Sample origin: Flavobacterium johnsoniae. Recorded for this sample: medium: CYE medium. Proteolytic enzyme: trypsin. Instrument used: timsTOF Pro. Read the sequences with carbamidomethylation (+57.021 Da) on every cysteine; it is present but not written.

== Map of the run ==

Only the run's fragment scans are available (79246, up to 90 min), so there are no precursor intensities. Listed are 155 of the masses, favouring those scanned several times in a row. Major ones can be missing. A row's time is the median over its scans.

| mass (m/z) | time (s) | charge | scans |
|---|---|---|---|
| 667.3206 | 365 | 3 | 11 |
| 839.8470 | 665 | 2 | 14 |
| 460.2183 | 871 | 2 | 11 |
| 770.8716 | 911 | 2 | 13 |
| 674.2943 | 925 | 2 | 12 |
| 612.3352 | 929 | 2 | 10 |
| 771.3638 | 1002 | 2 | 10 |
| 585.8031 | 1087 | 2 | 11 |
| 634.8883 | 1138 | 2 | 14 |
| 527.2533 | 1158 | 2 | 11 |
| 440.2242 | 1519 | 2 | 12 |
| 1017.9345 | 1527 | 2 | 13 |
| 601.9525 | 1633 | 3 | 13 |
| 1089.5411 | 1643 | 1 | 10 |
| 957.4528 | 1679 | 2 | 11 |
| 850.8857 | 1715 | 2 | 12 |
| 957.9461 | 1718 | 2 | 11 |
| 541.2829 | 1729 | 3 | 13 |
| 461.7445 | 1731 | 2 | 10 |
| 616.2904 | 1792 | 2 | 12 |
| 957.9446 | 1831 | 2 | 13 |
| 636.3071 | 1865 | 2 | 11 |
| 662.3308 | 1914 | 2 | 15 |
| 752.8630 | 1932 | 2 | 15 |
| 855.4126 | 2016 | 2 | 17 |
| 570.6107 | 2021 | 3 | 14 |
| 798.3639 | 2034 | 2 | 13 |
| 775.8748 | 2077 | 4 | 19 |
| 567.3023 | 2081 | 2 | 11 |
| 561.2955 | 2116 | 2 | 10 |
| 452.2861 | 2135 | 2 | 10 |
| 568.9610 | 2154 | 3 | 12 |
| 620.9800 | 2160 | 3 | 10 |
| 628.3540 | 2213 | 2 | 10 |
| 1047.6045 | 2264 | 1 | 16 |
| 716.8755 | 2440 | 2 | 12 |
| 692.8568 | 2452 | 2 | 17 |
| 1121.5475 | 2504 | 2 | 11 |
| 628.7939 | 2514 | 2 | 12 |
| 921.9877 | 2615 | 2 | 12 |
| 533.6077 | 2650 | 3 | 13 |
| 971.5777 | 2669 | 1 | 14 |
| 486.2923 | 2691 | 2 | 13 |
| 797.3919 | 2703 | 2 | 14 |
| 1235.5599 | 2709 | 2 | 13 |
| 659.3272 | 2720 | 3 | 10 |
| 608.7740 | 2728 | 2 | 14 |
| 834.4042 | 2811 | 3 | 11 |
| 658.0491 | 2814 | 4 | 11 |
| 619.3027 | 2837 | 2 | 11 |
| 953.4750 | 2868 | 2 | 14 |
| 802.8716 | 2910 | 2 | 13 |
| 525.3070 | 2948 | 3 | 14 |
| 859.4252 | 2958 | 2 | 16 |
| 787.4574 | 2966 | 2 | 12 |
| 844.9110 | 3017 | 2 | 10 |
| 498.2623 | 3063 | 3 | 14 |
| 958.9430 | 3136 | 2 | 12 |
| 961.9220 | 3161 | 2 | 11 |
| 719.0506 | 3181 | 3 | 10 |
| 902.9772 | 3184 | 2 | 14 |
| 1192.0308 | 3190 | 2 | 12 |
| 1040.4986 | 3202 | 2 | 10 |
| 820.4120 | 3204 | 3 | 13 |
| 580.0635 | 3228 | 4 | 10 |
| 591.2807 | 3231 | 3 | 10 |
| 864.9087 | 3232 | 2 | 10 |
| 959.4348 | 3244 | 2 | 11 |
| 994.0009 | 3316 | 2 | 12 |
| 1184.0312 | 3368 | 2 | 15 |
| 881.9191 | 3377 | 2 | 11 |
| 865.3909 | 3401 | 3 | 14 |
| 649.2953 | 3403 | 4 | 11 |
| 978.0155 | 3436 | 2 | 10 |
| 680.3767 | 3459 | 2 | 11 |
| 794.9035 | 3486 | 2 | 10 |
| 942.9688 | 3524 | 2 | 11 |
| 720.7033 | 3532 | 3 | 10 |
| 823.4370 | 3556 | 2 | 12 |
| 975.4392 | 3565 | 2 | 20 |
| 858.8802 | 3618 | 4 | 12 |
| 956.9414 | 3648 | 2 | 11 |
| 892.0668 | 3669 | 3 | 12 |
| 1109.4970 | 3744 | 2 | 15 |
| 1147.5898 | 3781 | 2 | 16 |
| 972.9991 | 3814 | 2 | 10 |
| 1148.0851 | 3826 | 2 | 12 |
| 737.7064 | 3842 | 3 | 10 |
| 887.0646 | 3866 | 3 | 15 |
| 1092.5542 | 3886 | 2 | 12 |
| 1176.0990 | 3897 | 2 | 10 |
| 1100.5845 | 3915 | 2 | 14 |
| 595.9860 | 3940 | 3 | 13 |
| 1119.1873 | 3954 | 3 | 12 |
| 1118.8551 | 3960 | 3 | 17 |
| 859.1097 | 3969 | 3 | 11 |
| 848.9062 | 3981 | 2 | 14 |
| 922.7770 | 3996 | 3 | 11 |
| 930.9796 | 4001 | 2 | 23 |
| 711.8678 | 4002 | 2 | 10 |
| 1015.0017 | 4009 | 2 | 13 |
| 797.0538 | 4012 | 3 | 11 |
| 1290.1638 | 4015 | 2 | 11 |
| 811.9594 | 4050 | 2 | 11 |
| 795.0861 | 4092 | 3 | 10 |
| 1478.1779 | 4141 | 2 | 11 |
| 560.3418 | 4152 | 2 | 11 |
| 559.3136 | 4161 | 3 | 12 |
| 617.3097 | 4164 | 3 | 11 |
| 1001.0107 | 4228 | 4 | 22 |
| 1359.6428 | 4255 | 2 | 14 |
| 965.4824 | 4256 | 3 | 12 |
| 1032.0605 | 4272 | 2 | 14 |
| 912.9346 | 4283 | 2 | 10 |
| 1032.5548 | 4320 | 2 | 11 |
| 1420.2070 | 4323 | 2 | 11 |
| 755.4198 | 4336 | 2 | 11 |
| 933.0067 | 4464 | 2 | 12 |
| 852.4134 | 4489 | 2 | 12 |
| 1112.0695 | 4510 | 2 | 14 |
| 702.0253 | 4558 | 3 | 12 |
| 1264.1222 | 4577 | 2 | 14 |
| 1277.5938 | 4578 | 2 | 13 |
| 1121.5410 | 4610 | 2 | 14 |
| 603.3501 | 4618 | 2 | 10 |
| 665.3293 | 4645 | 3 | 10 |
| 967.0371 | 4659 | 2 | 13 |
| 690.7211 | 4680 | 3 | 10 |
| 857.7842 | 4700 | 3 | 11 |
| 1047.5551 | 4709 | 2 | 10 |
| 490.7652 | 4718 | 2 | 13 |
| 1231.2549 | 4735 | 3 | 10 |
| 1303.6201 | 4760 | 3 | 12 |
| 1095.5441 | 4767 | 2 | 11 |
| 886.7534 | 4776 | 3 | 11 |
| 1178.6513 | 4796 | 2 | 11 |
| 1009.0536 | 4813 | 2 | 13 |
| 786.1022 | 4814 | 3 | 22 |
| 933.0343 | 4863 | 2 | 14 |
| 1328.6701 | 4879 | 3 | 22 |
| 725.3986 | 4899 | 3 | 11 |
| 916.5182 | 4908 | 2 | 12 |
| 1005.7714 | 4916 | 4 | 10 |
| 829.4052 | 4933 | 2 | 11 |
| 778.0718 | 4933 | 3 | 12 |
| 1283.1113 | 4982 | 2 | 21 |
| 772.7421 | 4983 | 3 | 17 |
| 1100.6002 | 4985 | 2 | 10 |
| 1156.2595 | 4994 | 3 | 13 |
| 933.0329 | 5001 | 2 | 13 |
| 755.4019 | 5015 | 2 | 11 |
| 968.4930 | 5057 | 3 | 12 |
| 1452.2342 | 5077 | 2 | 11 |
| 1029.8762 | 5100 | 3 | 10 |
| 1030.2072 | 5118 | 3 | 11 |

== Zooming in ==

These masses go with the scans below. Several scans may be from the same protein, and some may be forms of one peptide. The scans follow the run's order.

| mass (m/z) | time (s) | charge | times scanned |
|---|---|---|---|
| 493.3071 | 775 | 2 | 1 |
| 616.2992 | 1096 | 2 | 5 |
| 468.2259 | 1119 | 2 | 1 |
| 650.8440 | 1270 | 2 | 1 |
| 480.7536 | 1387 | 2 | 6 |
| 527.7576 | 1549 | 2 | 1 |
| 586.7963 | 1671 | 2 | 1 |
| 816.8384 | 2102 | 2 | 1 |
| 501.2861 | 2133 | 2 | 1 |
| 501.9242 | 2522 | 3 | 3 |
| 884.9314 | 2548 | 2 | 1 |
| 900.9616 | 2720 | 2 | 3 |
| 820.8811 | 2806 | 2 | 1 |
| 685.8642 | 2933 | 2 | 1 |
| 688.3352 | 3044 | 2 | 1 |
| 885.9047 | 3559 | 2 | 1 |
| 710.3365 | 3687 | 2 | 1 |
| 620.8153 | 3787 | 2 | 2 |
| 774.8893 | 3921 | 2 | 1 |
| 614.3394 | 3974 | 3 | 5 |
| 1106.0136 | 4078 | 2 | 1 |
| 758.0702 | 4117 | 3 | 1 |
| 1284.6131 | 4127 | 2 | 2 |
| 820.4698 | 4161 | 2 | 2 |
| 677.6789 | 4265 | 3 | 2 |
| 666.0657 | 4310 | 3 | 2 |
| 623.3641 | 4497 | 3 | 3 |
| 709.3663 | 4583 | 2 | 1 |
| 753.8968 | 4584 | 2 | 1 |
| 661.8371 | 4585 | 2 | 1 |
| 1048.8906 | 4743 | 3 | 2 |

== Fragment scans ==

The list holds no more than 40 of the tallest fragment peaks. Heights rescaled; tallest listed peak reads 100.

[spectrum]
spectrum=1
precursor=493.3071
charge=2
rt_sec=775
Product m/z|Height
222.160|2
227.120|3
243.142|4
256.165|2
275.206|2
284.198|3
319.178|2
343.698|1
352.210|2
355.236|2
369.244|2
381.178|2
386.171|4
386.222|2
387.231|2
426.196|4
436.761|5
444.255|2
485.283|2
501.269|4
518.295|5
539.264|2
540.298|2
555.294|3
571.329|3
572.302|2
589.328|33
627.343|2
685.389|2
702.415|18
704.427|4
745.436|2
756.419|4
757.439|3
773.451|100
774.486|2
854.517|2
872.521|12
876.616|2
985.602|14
Matched peaks: 275.206 [y(2)], 518.295 [y(4)], 589.328 [y(5)], 702.415 [y(6)], 773.451 [y(7)], 387.231 [y(7)++], 872.521 [y(8)], 436.761 [y(8)++], 284.198 [b(3)], 501.269 [y(4)-NH3], 571.329 [y(5)-H2O], 572.302 [y(5)-NH3], 685.389 [y(6)-NH3], 756.419 [y(7)-NH3], 854.517 [y(8)-H2O], 985.602 [precursor], 256.165 [int. ALA], 355.236 [int. VALA]
First choice: IVALAENKK
How sure: secure, 99%
Protein: Carboxypeptidase-like regulatory domain-containing protein (Fjoh_0576, A5FMF7)

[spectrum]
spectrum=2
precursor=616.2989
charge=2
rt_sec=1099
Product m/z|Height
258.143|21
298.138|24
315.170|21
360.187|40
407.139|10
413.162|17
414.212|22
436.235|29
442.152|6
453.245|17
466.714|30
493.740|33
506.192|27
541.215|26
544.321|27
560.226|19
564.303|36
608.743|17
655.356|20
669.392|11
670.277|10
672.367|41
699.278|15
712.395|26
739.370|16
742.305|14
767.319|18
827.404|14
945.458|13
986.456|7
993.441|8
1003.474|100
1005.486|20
Matched peaks: 544.321 [y(5)], 672.367 [y(6)], 1003.474 [y(9)], 560.226 [b(5)], 986.456 [b(9)], 414.212 [y(4)-NH3], 655.356 [y(6)-NH3], 493.740 [y(9)-NH3++], 298.138 [b(3)-H2O], 413.162 [b(4)-H2O], 670.277 [b(6)-H2O]
First choice: EVSDEQLANAR
How sure: probable, 90%
Protein: asparagine synthase (glutamine-hydrolyzing) (SAMN05444388_10610, A0A1M5PQH6)

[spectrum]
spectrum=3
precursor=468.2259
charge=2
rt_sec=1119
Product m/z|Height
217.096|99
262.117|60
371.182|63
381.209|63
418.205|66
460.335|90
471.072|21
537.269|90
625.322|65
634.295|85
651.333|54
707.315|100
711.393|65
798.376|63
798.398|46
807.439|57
Matched peaks: 537.269 [y(4)], 651.333 [y(5)], 798.398 [y(6)], 634.295 [y(5)-NH3], 371.182 [a(3)]
First choice: HFNFNTR
How sure: secure, 98%
Protein: DUF4421 domain-containing protein (SAMN05444388_108129, A0A1M5RFH8)

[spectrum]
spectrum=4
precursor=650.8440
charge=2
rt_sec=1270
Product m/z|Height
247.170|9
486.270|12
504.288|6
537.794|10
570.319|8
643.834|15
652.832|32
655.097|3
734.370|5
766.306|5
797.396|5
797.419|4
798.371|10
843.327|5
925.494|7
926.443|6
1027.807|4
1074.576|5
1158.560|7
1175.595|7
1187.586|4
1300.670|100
Matched peaks: 797.396 [y(6)], 925.494 [y(7)], 1187.586 [y(9)], 504.288 [b(4)], 734.370 [b(6)], 486.270 [b(4)-H2O], 1300.670 [precursor]
First choice: IDFKTEYEKK
How sure: probable, 90%
Protein: Carboxypeptidase-like regulatory domain-containing protein (Fjoh_0576, A5FMF7)

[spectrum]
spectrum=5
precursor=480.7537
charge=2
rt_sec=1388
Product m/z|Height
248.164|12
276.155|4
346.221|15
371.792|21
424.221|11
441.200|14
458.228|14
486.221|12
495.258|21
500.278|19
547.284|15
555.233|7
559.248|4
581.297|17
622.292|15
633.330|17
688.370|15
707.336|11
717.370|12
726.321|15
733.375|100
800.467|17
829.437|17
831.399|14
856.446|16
Matched peaks: none made
First choice: no peptide assigned

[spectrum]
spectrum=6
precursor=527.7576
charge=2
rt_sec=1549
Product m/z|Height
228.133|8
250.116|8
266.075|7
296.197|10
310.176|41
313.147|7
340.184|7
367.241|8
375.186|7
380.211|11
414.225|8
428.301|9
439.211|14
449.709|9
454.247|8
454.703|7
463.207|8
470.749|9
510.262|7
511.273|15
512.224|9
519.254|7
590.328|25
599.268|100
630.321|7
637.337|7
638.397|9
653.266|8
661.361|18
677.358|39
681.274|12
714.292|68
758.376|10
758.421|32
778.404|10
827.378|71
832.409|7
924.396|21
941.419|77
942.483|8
Matched peaks: 310.176 [y(2)], 599.268 [y(5)], 714.292 [y(6)], 827.378 [y(7)], 941.419 [y(8)], 228.133 [b(2)], 924.396 [y(8)-NH3]
First choice: INIDSSDYK
How sure: secure, 99%
Protein: Carboxypeptidase-like regulatory domain-containing protein (Fjoh_0576, A5FMF7)

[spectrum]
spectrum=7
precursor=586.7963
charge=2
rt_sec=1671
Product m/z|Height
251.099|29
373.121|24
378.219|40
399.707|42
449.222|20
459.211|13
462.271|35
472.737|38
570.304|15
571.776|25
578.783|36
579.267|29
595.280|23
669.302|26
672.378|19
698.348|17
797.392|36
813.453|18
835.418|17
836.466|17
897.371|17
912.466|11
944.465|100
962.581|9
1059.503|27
Compared with scan 4, the neutral mass is about 128.10 Da lighter. Shifted by that mass: that scan's y(6) to 669.302 (y(5) here), y(7) to 797.392 (y(6) here), y(9) to 1059.503 (y(8) here).
Matched peaks: 669.302 [y(5)], 797.392 [y(6)], 944.465 [y(7)], 472.737 [y(7)++], 1059.503 [y(8)], 449.222 [b(7)++]
First choice: IDFKTEYEK
How sure: secure, 99%
Protein: Carboxypeptidase-like regulatory domain-containing protein (Fjoh_0576, A5FMF7)

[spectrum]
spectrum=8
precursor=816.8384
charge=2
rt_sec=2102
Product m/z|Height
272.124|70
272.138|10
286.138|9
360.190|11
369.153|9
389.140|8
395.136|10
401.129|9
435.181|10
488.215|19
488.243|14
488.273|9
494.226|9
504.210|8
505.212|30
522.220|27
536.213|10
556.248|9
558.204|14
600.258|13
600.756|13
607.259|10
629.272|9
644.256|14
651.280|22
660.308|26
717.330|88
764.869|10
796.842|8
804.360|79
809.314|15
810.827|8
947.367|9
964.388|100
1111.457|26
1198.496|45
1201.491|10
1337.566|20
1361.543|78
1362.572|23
Matched peaks: 660.308 [y(6)], 717.330 [y(7)], 804.360 [y(8)], 964.388 [y(9)], 1111.457 [y(10)], 1198.496 [y(11)], 1361.543 [y(12)], 272.124 [b(3)], 435.181 [b(4)], 522.220 [b(5)], 947.367 [y(9)-NH3], 504.210 [b(5)-H2O], 651.280 [b(6)-H2O], 494.226 [a(5)], 395.136 [int. SFC], 558.204 [int. YSFC]
First choice: DGVYSFCSGGDQNAR
How sure: secure, 99%
Protein: 1,4-dihydroxy-2-naphthoyl-CoA synthase (menB, A0A1M5V0Q3)

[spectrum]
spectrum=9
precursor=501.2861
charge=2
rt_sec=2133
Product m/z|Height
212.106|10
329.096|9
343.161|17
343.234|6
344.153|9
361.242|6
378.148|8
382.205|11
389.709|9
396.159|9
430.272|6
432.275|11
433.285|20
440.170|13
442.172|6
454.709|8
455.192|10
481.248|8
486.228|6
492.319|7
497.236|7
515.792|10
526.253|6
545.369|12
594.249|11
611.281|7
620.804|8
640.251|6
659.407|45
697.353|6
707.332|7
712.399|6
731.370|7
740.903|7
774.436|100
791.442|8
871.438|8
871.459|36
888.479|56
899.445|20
Matched peaks: 361.242 [y(3)], 545.369 [y(5)], 659.407 [y(6)], 774.436 [y(7)], 888.479 [y(8)], 343.161 [b(3)], 343.234 [y(3)-H2O], 871.459 [y(8)-NH3]
First choice: LNDNIATLK
How sure: secure, 99%
Protein: DUF4421 domain-containing protein (SAMN05444388_108129, A0A1M5RFH8)

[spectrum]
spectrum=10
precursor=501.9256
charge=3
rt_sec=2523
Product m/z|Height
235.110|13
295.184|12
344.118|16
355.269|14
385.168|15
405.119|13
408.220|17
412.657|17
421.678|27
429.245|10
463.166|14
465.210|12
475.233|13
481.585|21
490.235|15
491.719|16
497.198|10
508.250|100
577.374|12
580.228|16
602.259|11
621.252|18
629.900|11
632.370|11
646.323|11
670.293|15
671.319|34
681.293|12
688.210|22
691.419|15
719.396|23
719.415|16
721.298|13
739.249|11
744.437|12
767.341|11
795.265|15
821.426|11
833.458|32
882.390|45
Matched peaks: 508.250 [y(4)], 671.319 [y(5)], 355.269 [b(3)], 719.415 [b(6)], 833.458 [b(7)], 490.235 [y(4)-H2O], 767.341 [y(6)-H2O], 882.390 [y(7)-NH3], 408.220 [b(7)-H2O++], 691.419 [a(6)]
First choice: KIISYNNYEGFR
How sure: probable, 90%
Protein: Carboxypeptidase-like regulatory domain-containing protein (Fjoh_0576, A5FMF7)

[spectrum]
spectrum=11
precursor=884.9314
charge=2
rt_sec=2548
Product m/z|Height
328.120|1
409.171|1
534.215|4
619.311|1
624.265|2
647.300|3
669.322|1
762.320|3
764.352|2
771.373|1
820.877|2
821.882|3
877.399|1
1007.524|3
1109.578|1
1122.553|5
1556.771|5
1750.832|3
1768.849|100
Matched peaks: 647.300 [y(5)], 762.320 [y(6)], 820.877 [y(13)++], 1007.524 [b(8)], 1122.553 [b(9)], 1768.849 [precursor]
First choice: KYTCIIIDDDEIDR
How sure: uncertain, 60%
Protein: Two component transcriptional regulator, LytTR family (Fjoh_1345, A5FKA0), if the peptide is right

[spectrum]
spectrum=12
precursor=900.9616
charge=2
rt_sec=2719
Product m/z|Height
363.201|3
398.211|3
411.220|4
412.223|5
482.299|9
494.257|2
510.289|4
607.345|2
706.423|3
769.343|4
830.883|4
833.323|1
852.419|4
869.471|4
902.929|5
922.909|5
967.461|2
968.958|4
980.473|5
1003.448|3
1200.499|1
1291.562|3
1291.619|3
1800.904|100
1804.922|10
Matched peaks: 980.473 [y(9)], 1291.619 [y(12)], 510.289 [b(5)], 607.345 [b(6)], 482.299 [a(5)], 1800.904 [precursor]
First choice: VPEALPVDM(ox)PSSTVQSK
How sure: probable, 90%
Protein: Outer membrane transport energization protein ExbD (Fjoh_0492, A5FMP3)

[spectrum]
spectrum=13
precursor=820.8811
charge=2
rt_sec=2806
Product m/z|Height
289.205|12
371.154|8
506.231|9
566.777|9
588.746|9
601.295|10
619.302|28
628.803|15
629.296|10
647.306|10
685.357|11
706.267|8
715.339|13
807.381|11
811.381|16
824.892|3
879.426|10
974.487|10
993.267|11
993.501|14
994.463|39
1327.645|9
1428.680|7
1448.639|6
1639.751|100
Matched peaks: 647.306 [y(5)], 879.426 [b(7)], 994.463 [b(8)], 629.296 [y(5)-H2O], 1448.639 [b(12)-H2O]
First choice: YTCIIIDDDEIDR
How sure: uncertain, 60%
Protein: Two component transcriptional regulator, LytTR family (Fjoh_1345, A5FKA0), if the peptide is right

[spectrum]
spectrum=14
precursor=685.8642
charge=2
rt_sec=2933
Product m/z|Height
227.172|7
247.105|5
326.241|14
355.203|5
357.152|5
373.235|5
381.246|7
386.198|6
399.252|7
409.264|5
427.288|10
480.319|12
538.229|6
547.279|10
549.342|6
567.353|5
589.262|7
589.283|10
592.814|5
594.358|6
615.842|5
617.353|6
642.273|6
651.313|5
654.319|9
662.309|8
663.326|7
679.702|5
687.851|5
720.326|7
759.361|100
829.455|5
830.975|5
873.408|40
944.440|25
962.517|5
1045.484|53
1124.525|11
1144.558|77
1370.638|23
Matched peaks: 547.279 [y(5)], 662.309 [y(6)], 759.361 [y(7)], 873.408 [y(8)], 944.440 [y(9)], 1045.484 [y(10)], 1144.558 [y(11)], 227.172 [b(2)], 326.241 [b(3)], 427.288 [b(4)], 480.319 [b(5)-H2O], 594.358 [b(6)-H2O], 386.198 [int. VTAN]
First choice: LIVTANPDSIDGR
How sure: secure, 99%
Protein: Carboxypeptidase-like regulatory domain-containing protein (Fjoh_0576, A5FMF7)
Likely also present: VM(ox)YQLMSPEEK (2+), giving 538.229 [b(4)], 589.283 [y(5)], 651.313 [b(5)], 1124.525 [y(9)]

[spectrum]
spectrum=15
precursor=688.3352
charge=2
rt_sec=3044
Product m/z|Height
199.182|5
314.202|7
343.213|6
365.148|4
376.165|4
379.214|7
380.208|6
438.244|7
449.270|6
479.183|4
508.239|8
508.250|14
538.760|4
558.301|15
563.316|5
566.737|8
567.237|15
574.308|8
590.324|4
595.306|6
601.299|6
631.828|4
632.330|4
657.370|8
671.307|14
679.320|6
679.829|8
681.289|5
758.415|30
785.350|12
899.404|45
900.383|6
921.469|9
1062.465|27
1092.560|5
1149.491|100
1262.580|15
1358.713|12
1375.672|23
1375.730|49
Matched peaks: 379.214 [y(3)], 508.250 [y(4)], 671.307 [y(5)], 785.350 [y(6)], 899.404 [y(7)], 1062.465 [y(8)], 1149.491 [y(9)], 1262.580 [y(10)], 314.202 [b(3)], 566.737 [y(9)-NH3++], 199.182 [a(2)], 679.320 [precursor-H2O++], 679.829 [precursor-NH3++], 479.183 [int. SYNN]
First choice: IISYNNYEGFR
How sure: secure, 99%
Protein: Carboxypeptidase-like regulatory domain-containing protein (Fjoh_0576, A5FMF7)

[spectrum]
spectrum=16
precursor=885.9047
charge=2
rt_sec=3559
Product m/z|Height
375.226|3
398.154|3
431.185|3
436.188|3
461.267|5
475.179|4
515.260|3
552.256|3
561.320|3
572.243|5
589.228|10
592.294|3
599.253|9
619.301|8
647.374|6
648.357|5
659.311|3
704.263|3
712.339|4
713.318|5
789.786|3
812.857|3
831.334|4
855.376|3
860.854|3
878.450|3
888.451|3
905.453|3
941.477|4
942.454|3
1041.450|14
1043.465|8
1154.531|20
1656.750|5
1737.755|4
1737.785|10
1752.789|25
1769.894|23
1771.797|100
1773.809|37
Matched peaks: 619.301 [y(5)], 1041.450 [y(9)], 1154.531 [y(10)], 1656.750 [y(14)], 431.185 [b(4)], 599.253 [b(5)-H2O], 712.339 [b(6)-H2O], 713.318 [b(6)-NH3]
First choice: NTNTWLN(deam)GSYTDDIR
How sure: favoured, 80%
Protein: Carboxypeptidase-like regulatory domain-containing protein (Fjoh_0576, A5FMF7), if the peptide is right

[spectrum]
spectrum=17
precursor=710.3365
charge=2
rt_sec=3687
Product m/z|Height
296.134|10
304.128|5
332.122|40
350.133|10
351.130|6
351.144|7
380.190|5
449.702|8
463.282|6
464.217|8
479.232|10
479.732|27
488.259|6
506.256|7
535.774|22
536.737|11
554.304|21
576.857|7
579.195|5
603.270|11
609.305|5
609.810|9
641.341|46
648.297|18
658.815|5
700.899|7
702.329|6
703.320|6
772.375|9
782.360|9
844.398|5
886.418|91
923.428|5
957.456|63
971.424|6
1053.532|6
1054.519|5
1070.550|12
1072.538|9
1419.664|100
Matched peaks: 554.304 [y(4)], 641.341 [y(5)], 772.375 [y(6)], 886.418 [y(7)], 957.456 [y(8)], 479.232 [y(8)++], 1070.550 [y(9)], 535.774 [y(9)++], 609.305 [y(10)++], 350.133 [b(3)], 648.297 [b(6)], 332.122 [b(3)-H2O], 1419.664 [precursor], 380.190 [int. HEI]
First choice: DSFLANMSHEIR
How sure: probable, 90%
Other contenders: SDFLANMSHEIR (outside chance, 10%)
Protein: Sensory/regulatory protein RpfC (BKM63_21355, A0A1J7CEJ3)

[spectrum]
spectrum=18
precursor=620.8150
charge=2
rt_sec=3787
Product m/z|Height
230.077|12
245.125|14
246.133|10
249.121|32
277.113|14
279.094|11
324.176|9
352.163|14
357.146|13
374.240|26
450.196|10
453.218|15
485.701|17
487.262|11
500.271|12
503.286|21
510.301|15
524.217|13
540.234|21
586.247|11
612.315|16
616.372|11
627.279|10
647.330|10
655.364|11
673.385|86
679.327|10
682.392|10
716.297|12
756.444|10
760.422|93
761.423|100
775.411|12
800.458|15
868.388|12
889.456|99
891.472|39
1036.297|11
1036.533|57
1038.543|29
Matched peaks: 374.240 [y(3)], 503.286 [y(4)], 616.372 [y(5)], 673.385 [y(6)], 760.422 [y(7)], 889.456 [y(8)], 1036.533 [y(9)], 352.163 [b(3)], 655.364 [y(6)-H2O], 324.176 [a(3)]
First choice: GFFESGIELNK
How sure: secure, 99%
Protein: Carboxypeptidase-like regulatory domain-containing protein (Fjoh_0576, A5FMF7)

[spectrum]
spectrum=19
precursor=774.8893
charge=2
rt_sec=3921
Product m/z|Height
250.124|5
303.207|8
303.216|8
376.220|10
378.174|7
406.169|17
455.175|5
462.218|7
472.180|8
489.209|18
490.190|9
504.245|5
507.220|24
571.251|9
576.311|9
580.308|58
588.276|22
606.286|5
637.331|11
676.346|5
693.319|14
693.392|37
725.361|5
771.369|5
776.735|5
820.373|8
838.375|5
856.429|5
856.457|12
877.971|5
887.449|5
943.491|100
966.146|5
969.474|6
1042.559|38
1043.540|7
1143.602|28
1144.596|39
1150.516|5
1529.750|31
Matched peaks: 376.220 [y(3)], 580.308 [y(5)], 693.392 [y(6)], 856.457 [y(7)], 943.491 [y(8)], 1042.559 [y(9)], 1143.602 [y(10)], 406.169 [b(4)], 507.220 [b(5)], 606.286 [b(6)], 693.319 [b(7)], 969.474 [b(9)], 637.331 [y(11)-NH3++], 489.209 [b(5)-H2O], 490.190 [b(5)-NH3], 588.276 [b(6)-H2O], 838.375 [b(8)-H2O], 378.174 [a(4)], 1144.596 [y(10) 13C]
First choice: SGNFTVSYIGFQTK
How sure: secure, 99%
Protein: Carboxypeptidase-like regulatory domain-containing protein (Fjoh_0576, A5FMF7)

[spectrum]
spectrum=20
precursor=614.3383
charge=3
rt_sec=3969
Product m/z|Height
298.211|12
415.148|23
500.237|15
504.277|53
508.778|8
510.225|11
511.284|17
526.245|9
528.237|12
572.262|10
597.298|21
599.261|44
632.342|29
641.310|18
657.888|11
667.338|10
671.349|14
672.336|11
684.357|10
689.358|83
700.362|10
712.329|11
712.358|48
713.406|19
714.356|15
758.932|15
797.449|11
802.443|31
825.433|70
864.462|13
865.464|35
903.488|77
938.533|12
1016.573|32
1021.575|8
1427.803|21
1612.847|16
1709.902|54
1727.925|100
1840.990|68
Matched peaks: 504.277 [y(5)], 632.342 [y(6)], 689.358 [y(7)], 802.443 [y(8)], 903.488 [y(9)], 1016.573 [y(10)], 1727.925 [y(17)], 864.462 [y(17)++], 528.237 [b(5)], 641.310 [b(6)], 712.358 [b(7)], 825.433 [b(8)], 938.533 [b(9)], 671.349 [y(7)-H2O], 672.336 [y(7)-NH3], 1612.847 [y(16)-H2O], 1709.902 [y(17)-H2O], 510.225 [b(5)-H2O], 1021.575 [b(10)-H2O], 500.237 [a(5)], 684.357 [a(7)], 298.211 [int. LAI], 415.148 [int. PDSD]
First choice: LPDSDLAIITIGQGKDGK
How sure: secure, 99%
Protein: Outer membrane transport energization protein ExbD (Fjoh_0492, A5FMP3)

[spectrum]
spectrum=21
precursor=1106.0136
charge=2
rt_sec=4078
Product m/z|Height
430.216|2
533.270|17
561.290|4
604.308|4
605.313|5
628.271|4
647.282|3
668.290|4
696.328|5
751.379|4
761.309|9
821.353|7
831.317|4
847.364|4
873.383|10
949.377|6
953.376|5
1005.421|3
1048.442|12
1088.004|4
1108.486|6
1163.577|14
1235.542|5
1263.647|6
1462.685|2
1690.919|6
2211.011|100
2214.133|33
Matched peaks: 533.270 [y(5)], 604.308 [y(6)], 751.379 [y(7)], 1163.577 [y(11)], 430.216 [b(4)], 761.309 [b(7)], 949.377 [b(9)], 1048.442 [b(10)], 628.271 [b(6)-H2O], 2211.011 [precursor]
First choice: AMNLTDDGMVGQQVFAGEATR
How sure: probable, 90%
Protein: 1,4-dihydroxy-2-naphthoyl-CoA synthase (menB, A0A1M5V0Q3)

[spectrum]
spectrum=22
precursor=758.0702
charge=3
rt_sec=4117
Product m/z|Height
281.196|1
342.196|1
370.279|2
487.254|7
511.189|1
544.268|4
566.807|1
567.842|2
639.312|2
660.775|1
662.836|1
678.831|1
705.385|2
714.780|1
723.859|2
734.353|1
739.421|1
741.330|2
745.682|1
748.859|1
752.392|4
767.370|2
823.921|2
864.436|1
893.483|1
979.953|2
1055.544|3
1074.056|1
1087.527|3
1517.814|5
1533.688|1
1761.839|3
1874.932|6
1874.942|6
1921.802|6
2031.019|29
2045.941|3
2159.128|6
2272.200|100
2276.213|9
Matched peaks: 487.254 [y(4)], 723.859 [y(12)++], 767.370 [y(13)++], 823.921 [y(14)++], 1761.839 [y(15)], 1874.932 [y(16)], 2031.019 [y(18)], 2159.128 [y(19)], 705.385 [b(13)++], 893.483 [b(16)++], 281.196 [b(3)-H2O], 752.392 [precursor-NH3+++], 2272.200 [precursor]
First choice: IKGVLDISGIHEFNYVPNEK
How sure: probable, 90%
Protein: Carboxypeptidase-like regulatory domain-containing protein (Fjoh_0576, A5FMF7)

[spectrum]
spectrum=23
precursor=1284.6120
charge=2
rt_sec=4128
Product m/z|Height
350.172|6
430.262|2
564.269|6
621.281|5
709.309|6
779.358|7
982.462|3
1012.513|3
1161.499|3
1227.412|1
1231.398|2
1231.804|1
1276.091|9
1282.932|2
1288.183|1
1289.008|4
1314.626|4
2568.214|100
Matched peaks: 564.269 [y(5)], 621.281 [y(6)], 779.358 [y(8)], 1012.513 [b(9)], 1314.626 [b(12)], 1276.091 [precursor-NH3++], 2568.214 [precursor], 350.172 [int. SVY]
First choice: ITGSVYYLDTSNSFQIASGSQDSK
How sure: uncertain, 60%
Protein: DUF4421 domain-containing protein (SAMN05444388_108129, A0A1M5RFH8), if the peptide is right

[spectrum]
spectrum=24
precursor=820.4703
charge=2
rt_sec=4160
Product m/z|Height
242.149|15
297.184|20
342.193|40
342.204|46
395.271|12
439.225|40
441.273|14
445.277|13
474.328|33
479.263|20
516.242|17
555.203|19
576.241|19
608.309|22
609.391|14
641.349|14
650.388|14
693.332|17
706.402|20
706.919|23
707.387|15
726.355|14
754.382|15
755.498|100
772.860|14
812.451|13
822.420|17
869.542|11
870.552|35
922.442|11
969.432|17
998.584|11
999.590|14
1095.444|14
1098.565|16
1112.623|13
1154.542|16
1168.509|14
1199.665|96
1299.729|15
Matched peaks: 474.328 [y(4)], 755.498 [y(7)], 869.542 [y(8)], 998.584 [y(9)], 1112.623 [y(10)], 1199.665 [y(11)], 706.402 [y(13)++], 342.204 [b(3)], 441.273 [b(4)], 641.349 [y(12)-NH3++], 609.391 [int. PALTII], 999.590 [y(9) 13C]
First choice: EVIVSNENPALTIIK
How sure: secure, 99%
Protein: Carboxypeptidase-like regulatory domain-containing protein (Fjoh_0576, A5FMF7)

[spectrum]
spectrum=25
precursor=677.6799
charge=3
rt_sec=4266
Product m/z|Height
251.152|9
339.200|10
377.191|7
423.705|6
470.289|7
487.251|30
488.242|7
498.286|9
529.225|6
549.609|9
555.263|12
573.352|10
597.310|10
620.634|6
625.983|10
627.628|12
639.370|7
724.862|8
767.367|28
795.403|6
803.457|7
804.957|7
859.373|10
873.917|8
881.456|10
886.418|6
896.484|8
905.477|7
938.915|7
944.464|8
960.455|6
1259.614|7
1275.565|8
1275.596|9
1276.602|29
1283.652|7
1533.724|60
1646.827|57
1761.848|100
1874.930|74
Compared with scan 22, this peptide measures about 241.17 Da lighter. Recurring here: that scan's y(4), y(13)++, y(15) and y(16).
Matched peaks: 487.251 [y(4)], 1276.602 [y(10)], 1533.724 [y(13)], 767.367 [y(13)++], 1646.827 [y(14)], 1761.848 [y(15)], 1874.930 [y(16)], 498.286 [b(5)], 423.705 [y(7)-NH3++], 251.152 [int. IH]
First choice: GVLDISGIHEFNYVPNEK
How sure: probable, 90%
Protein: Carboxypeptidase-like regulatory domain-containing protein (Fjoh_0576, A5FMF7)

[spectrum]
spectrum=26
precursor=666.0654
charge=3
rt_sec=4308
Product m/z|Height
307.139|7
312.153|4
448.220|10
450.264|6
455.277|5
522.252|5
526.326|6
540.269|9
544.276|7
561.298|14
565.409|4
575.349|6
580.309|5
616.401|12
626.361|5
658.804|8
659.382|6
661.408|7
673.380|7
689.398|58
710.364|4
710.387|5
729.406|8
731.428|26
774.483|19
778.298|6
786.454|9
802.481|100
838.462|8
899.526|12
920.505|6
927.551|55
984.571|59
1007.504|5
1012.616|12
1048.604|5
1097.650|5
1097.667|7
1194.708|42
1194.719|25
Matched peaks: 616.401 [y(5)], 731.428 [y(6)], 927.551 [y(8)], 984.571 [y(9)], 1097.650 [y(10)], 1194.708 [y(11)], 526.326 [b(5)], 689.398 [b(6)], 802.481 [b(7)], 899.526 [b(8)], 450.264 [b(8)++], 1012.616 [b(9)], 455.277 [y(8)-H2O++], 774.483 [a(7)], 312.153 [int. PVD], 448.220 [int. INGY], 540.269 [int. PVDLD]
First choice: KIINGYIPIGPVDLDLKK
How sure: probable, 90%
Protein: Carboxypeptidase-like regulatory domain-containing protein (Fjoh_0576, A5FMF7)

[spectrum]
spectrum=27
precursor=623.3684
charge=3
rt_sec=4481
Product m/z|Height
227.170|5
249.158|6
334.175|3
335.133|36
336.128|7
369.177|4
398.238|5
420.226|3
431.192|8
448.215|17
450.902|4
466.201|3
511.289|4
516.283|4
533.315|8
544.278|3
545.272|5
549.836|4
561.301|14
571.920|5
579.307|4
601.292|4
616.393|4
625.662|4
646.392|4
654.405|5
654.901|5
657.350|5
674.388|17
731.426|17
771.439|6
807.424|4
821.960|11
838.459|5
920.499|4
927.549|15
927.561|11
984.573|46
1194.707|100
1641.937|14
Relative to scan 26, this peptide measures about 128.09 Da lighter. Recurring here: that scan's y(5), y(6), y(8), y(9) and y(11). Moved by the same mass: that scan's b(5) to 398.238 (b(4) here), b(6) to 561.301 (b(5) here), b(7) to 674.388 (b(6) here), b(8) to 771.439 (b(7) here).
Matched peaks: 616.393 [y(5)], 731.426 [y(6)], 927.549 [y(8)], 984.573 [y(9)], 1194.707 [y(11)], 654.405 [y(12)++], 1641.937 [y(15)], 398.238 [b(4)], 561.301 [b(5)], 674.388 [b(6)], 771.439 [b(7)], 544.278 [b(5)-NH3], 657.350 [b(6)-NH3], 646.392 [a(6)], 334.175 [int. GYI], 335.133 [int. NGY], 369.177 [int. GPVD], 448.215 [int. INGY]
First choice: IINGYIPIGPVDLDLKK
How sure: secure, 99%
Protein: Carboxypeptidase-like regulatory domain-containing protein (Fjoh_0576, A5FMF7)

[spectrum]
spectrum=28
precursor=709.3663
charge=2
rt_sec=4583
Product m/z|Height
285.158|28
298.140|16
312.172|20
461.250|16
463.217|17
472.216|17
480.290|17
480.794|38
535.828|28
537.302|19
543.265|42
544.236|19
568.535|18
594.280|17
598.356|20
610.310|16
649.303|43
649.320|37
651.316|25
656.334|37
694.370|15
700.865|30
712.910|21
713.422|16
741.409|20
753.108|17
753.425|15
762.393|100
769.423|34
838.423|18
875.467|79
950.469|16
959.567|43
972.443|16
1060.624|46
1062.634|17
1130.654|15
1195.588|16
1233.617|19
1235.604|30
Matched peaks: 461.250 [y(4)], 649.303 [y(6)], 762.393 [y(7)], 875.467 [y(8)], 1233.617 [y(11)], 543.265 [b(5)], 656.334 [b(6)], 769.423 [b(7)], 700.865 [precursor-NH3++], 472.216 [int. IGDW]
First choice: AIGDWLLGMNATR
How sure: probable, 90%
Protein: DNA topoisomerase (BKM63_12430, A0A1J7C6N3)

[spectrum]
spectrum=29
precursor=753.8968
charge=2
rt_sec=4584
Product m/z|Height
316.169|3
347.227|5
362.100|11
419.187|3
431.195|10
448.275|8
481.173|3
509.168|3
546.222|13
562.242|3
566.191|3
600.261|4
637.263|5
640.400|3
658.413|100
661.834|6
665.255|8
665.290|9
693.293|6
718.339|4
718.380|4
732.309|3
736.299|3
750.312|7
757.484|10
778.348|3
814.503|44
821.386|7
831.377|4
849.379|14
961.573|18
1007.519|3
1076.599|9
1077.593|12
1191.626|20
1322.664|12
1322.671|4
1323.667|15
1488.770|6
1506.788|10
Matched peaks: 347.227 [y(3)], 448.275 [y(4)], 658.413 [y(6)], 757.484 [y(7)], 814.503 [y(8)], 961.573 [y(9)], 1076.599 [y(10)], 1191.626 [y(11)], 1322.664 [y(12)], 661.834 [y(12)++], 718.380 [y(13)++], 316.169 [b(3)], 431.195 [b(4)], 546.222 [b(5)], 693.293 [b(6)], 750.312 [b(7)], 849.379 [b(8)], 640.400 [y(6)-H2O], 732.309 [b(7)-H2O], 831.377 [b(8)-H2O], 821.386 [a(8)], 1506.788 [precursor], 362.100 [int. MDD], 509.168 [int. MDDF], 1077.593 [y(10) 13C], 1323.667 [y(12) 13C]
First choice: ALMDDFGVPITSLK
How sure: secure, 99%
Protein: Outer membrane transport energization protein ExbD (Fjoh_0492, A5FMP3)

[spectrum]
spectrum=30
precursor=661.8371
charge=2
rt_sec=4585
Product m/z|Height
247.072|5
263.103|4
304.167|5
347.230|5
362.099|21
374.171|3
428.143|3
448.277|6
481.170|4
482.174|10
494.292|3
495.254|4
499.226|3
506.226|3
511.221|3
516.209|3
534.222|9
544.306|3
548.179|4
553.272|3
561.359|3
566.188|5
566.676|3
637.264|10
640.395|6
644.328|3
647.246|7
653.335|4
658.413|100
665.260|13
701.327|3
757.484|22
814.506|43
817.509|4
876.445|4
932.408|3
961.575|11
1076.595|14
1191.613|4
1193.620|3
Compared with scan 29, the neutral mass is about 184.12 Da lighter. The peaks in common include that scan's y(3), y(4), y(6), y(7), y(8), y(9), y(10) and y(11). Shifted by that mass: that scan's b(4) to 247.072 (b(2) here), b(5) to 362.099 (b(3) here), b(7) to 566.188 (b(5) here), b(8) to 665.260 (b(6) here).
Matched peaks: 347.230 [y(3)], 448.277 [y(4)], 561.359 [y(5)], 658.413 [y(6)], 757.484 [y(7)], 814.506 [y(8)], 961.575 [y(9)], 1076.595 [y(10)], 1191.613 [y(11)], 247.072 [b(2)], 362.099 [b(3)], 566.188 [b(5)], 665.260 [b(6)], 640.395 [y(6)-H2O], 548.179 [b(5)-H2O], 647.246 [b(6)-H2O], 637.264 [a(6)], 653.335 [precursor-NH3++], 263.103 [int. DF], 304.167 [int. FGV]
First choice: MDDFGVPITSLK
How sure: secure, 99%
Protein: Outer membrane transport energization protein ExbD (Fjoh_0492, A5FMP3)

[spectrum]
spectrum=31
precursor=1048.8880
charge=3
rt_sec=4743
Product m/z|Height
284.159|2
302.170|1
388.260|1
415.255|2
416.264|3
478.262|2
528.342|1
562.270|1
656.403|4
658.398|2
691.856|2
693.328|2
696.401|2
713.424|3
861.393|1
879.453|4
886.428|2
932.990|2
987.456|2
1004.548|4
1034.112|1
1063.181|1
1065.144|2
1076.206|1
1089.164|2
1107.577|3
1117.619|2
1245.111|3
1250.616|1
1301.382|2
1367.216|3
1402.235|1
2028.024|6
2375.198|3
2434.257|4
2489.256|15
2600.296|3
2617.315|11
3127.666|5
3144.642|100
Matched peaks: 2028.024 [y(18)], 2375.198 [y(21)], 2489.256 [y(23)], 1245.111 [y(23)++], 2617.315 [y(24)], 302.170 [b(3)], 415.255 [b(4)], 528.342 [b(5)], 656.403 [b(6)], 713.424 [b(7)], 1004.548 [b(10)], 1117.619 [b(11)], 2600.296 [y(24)-NH3], 284.159 [b(3)-H2O], 696.401 [b(7)-NH3], 3144.642 [precursor]
First choice: TSLLLQGGYALGDVPLTHLYNTMPNNLTK
How sure: probable, 90%
Protein: Carboxypeptidase-like regulatory domain-containing protein (Fjoh_0576, A5FMF7)

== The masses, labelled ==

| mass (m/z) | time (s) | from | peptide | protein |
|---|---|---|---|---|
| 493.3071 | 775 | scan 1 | IVALAENKK | Carboxypeptidase-like regulatory domain-containing protein (A5FMF7) |
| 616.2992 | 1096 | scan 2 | EVSDEQLANAR | asparagine synthase (glutamine-hydrolyzing) (A0A1M5PQH6) |
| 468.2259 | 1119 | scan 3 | HFNFNTR | DUF4421 domain-containing protein (A0A1M5RFH8) |
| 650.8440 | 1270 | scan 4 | IDFKTEYEKK | Carboxypeptidase-like regulatory domain-containing protein (A5FMF7) |
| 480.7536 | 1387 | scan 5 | no label | - |
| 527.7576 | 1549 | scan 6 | INIDSSDYK | Carboxypeptidase-like regulatory domain-containing protein (A5FMF7) |
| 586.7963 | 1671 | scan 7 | IDFKTEYEK | Carboxypeptidase-like regulatory domain-containing protein (A5FMF7) |
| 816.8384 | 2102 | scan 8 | DGVYSFCSGGDQNAR | menB |
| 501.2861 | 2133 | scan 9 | LNDNIATLK | DUF4421 domain-containing protein (A0A1M5RFH8) |
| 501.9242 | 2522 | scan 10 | KIISYNNYEGFR | Carboxypeptidase-like regulatory domain-containing protein (A5FMF7) |
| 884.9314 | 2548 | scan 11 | KYTCIIIDDDEIDR (uncertain) | Two component transcriptional regulator, LytTR family (A5FKA0), if the peptide is right |
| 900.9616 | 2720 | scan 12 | VPEALPVDM(ox)PSSTVQSK | Outer membrane transport energization protein ExbD (A5FMP3) |
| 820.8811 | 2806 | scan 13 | YTCIIIDDDEIDR (uncertain) | Two component transcriptional regulator, LytTR family (A5FKA0), if the peptide is right |
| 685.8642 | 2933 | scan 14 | LIVTANPDSIDGR | Carboxypeptidase-like regulatory domain-containing protein (A5FMF7) |
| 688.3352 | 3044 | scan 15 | IISYNNYEGFR | Carboxypeptidase-like regulatory domain-containing protein (A5FMF7) |
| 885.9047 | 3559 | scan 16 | NTNTWLN(deam)GSYTDDIR (uncertain) | Carboxypeptidase-like regulatory domain-containing protein (A5FMF7), if the peptide is right |
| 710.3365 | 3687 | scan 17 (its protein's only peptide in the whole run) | DSFLANMSHEIR | Sensory/regulatory protein RpfC (A0A1J7CEJ3) (rests on one peptide) |
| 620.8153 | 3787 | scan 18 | GFFESGIELNK | Carboxypeptidase-like regulatory domain-containing protein (A5FMF7) |
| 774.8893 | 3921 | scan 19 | SGNFTVSYIGFQTK | Carboxypeptidase-like regulatory domain-containing protein (A5FMF7) |
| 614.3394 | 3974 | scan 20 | LPDSDLAIITIGQGKDGK | Outer membrane transport energization protein ExbD (A5FMP3) |
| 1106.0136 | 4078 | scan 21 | AMNLTDDGMVGQQVFAGEATR | menB |
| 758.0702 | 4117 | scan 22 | IKGVLDISGIHEFNYVPNEK | Carboxypeptidase-like regulatory domain-containing protein (A5FMF7) |
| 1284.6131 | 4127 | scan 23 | ITGSVYYLDTSNSFQIASGSQDSK (uncertain) | DUF4421 domain-containing protein (A0A1M5RFH8), if the peptide is right |
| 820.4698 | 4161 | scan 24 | EVIVSNENPALTIIK | Carboxypeptidase-like regulatory domain-containing protein (A5FMF7) |
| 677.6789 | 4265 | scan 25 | GVLDISGIHEFNYVPNEK | Carboxypeptidase-like regulatory domain-containing protein (A5FMF7) |
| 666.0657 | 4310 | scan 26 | KIINGYIPIGPVDLDLKK | Carboxypeptidase-like regulatory domain-containing protein (A5FMF7) |
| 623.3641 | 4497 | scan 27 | IINGYIPIGPVDLDLKK | Carboxypeptidase-like regulatory domain-containing protein (A5FMF7) |
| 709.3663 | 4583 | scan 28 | AIGDWLLGMNATR | DNA topoisomerase (A0A1J7C6N3) |
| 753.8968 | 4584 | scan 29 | ALMDDFGVPITSLK | Outer membrane transport energization protein ExbD (A5FMP3) |
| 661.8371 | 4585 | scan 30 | MDDFGVPITSLK | Outer membrane transport energization protein ExbD (A5FMP3) |
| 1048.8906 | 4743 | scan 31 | TSLLLQGGYALGDVPLTHLYNTMPNNLTK | Carboxypeptidase-like regulatory domain-containing protein (A5FMF7) |

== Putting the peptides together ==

- Scans 1, 4, 6, 7, 10, 14, 15, 18, 19, 22, 24, 25, 26, 27 and 31: 15 peptides of Carboxypeptidase-like regulatory domain-containing protein (Fjoh_0576, A5FMF7). These scans cover residues 62-84, 99-113, 139-151, 166-174, 304-323, 448-476, 662-671, 678-706 and 784-794 of its 831 residues. Scan 16 may belong here too.
- Scans 3 and 9: 2 peptides of DUF4421 domain-containing protein (SAMN05444388_108129, A0A1M5RFH8). These scans cover residues 103-109 and 278-286 of its 312 residues. Scan 23 may belong here too.
- Scans 8 and 21: 2 peptides of 1,4-dihydroxy-2-naphthoyl-CoA synthase (menB, A0A1M5V0Q3). These scans cover residues 69-83 and 227-247 of its 277 residues.
- Scans 12, 20, 29 and 30: 4 peptides of Outer membrane transport energization protein ExbD (Fjoh_0492, A5FMP3). These scans cover residues 37-71 and 108-121 of its 208 residues.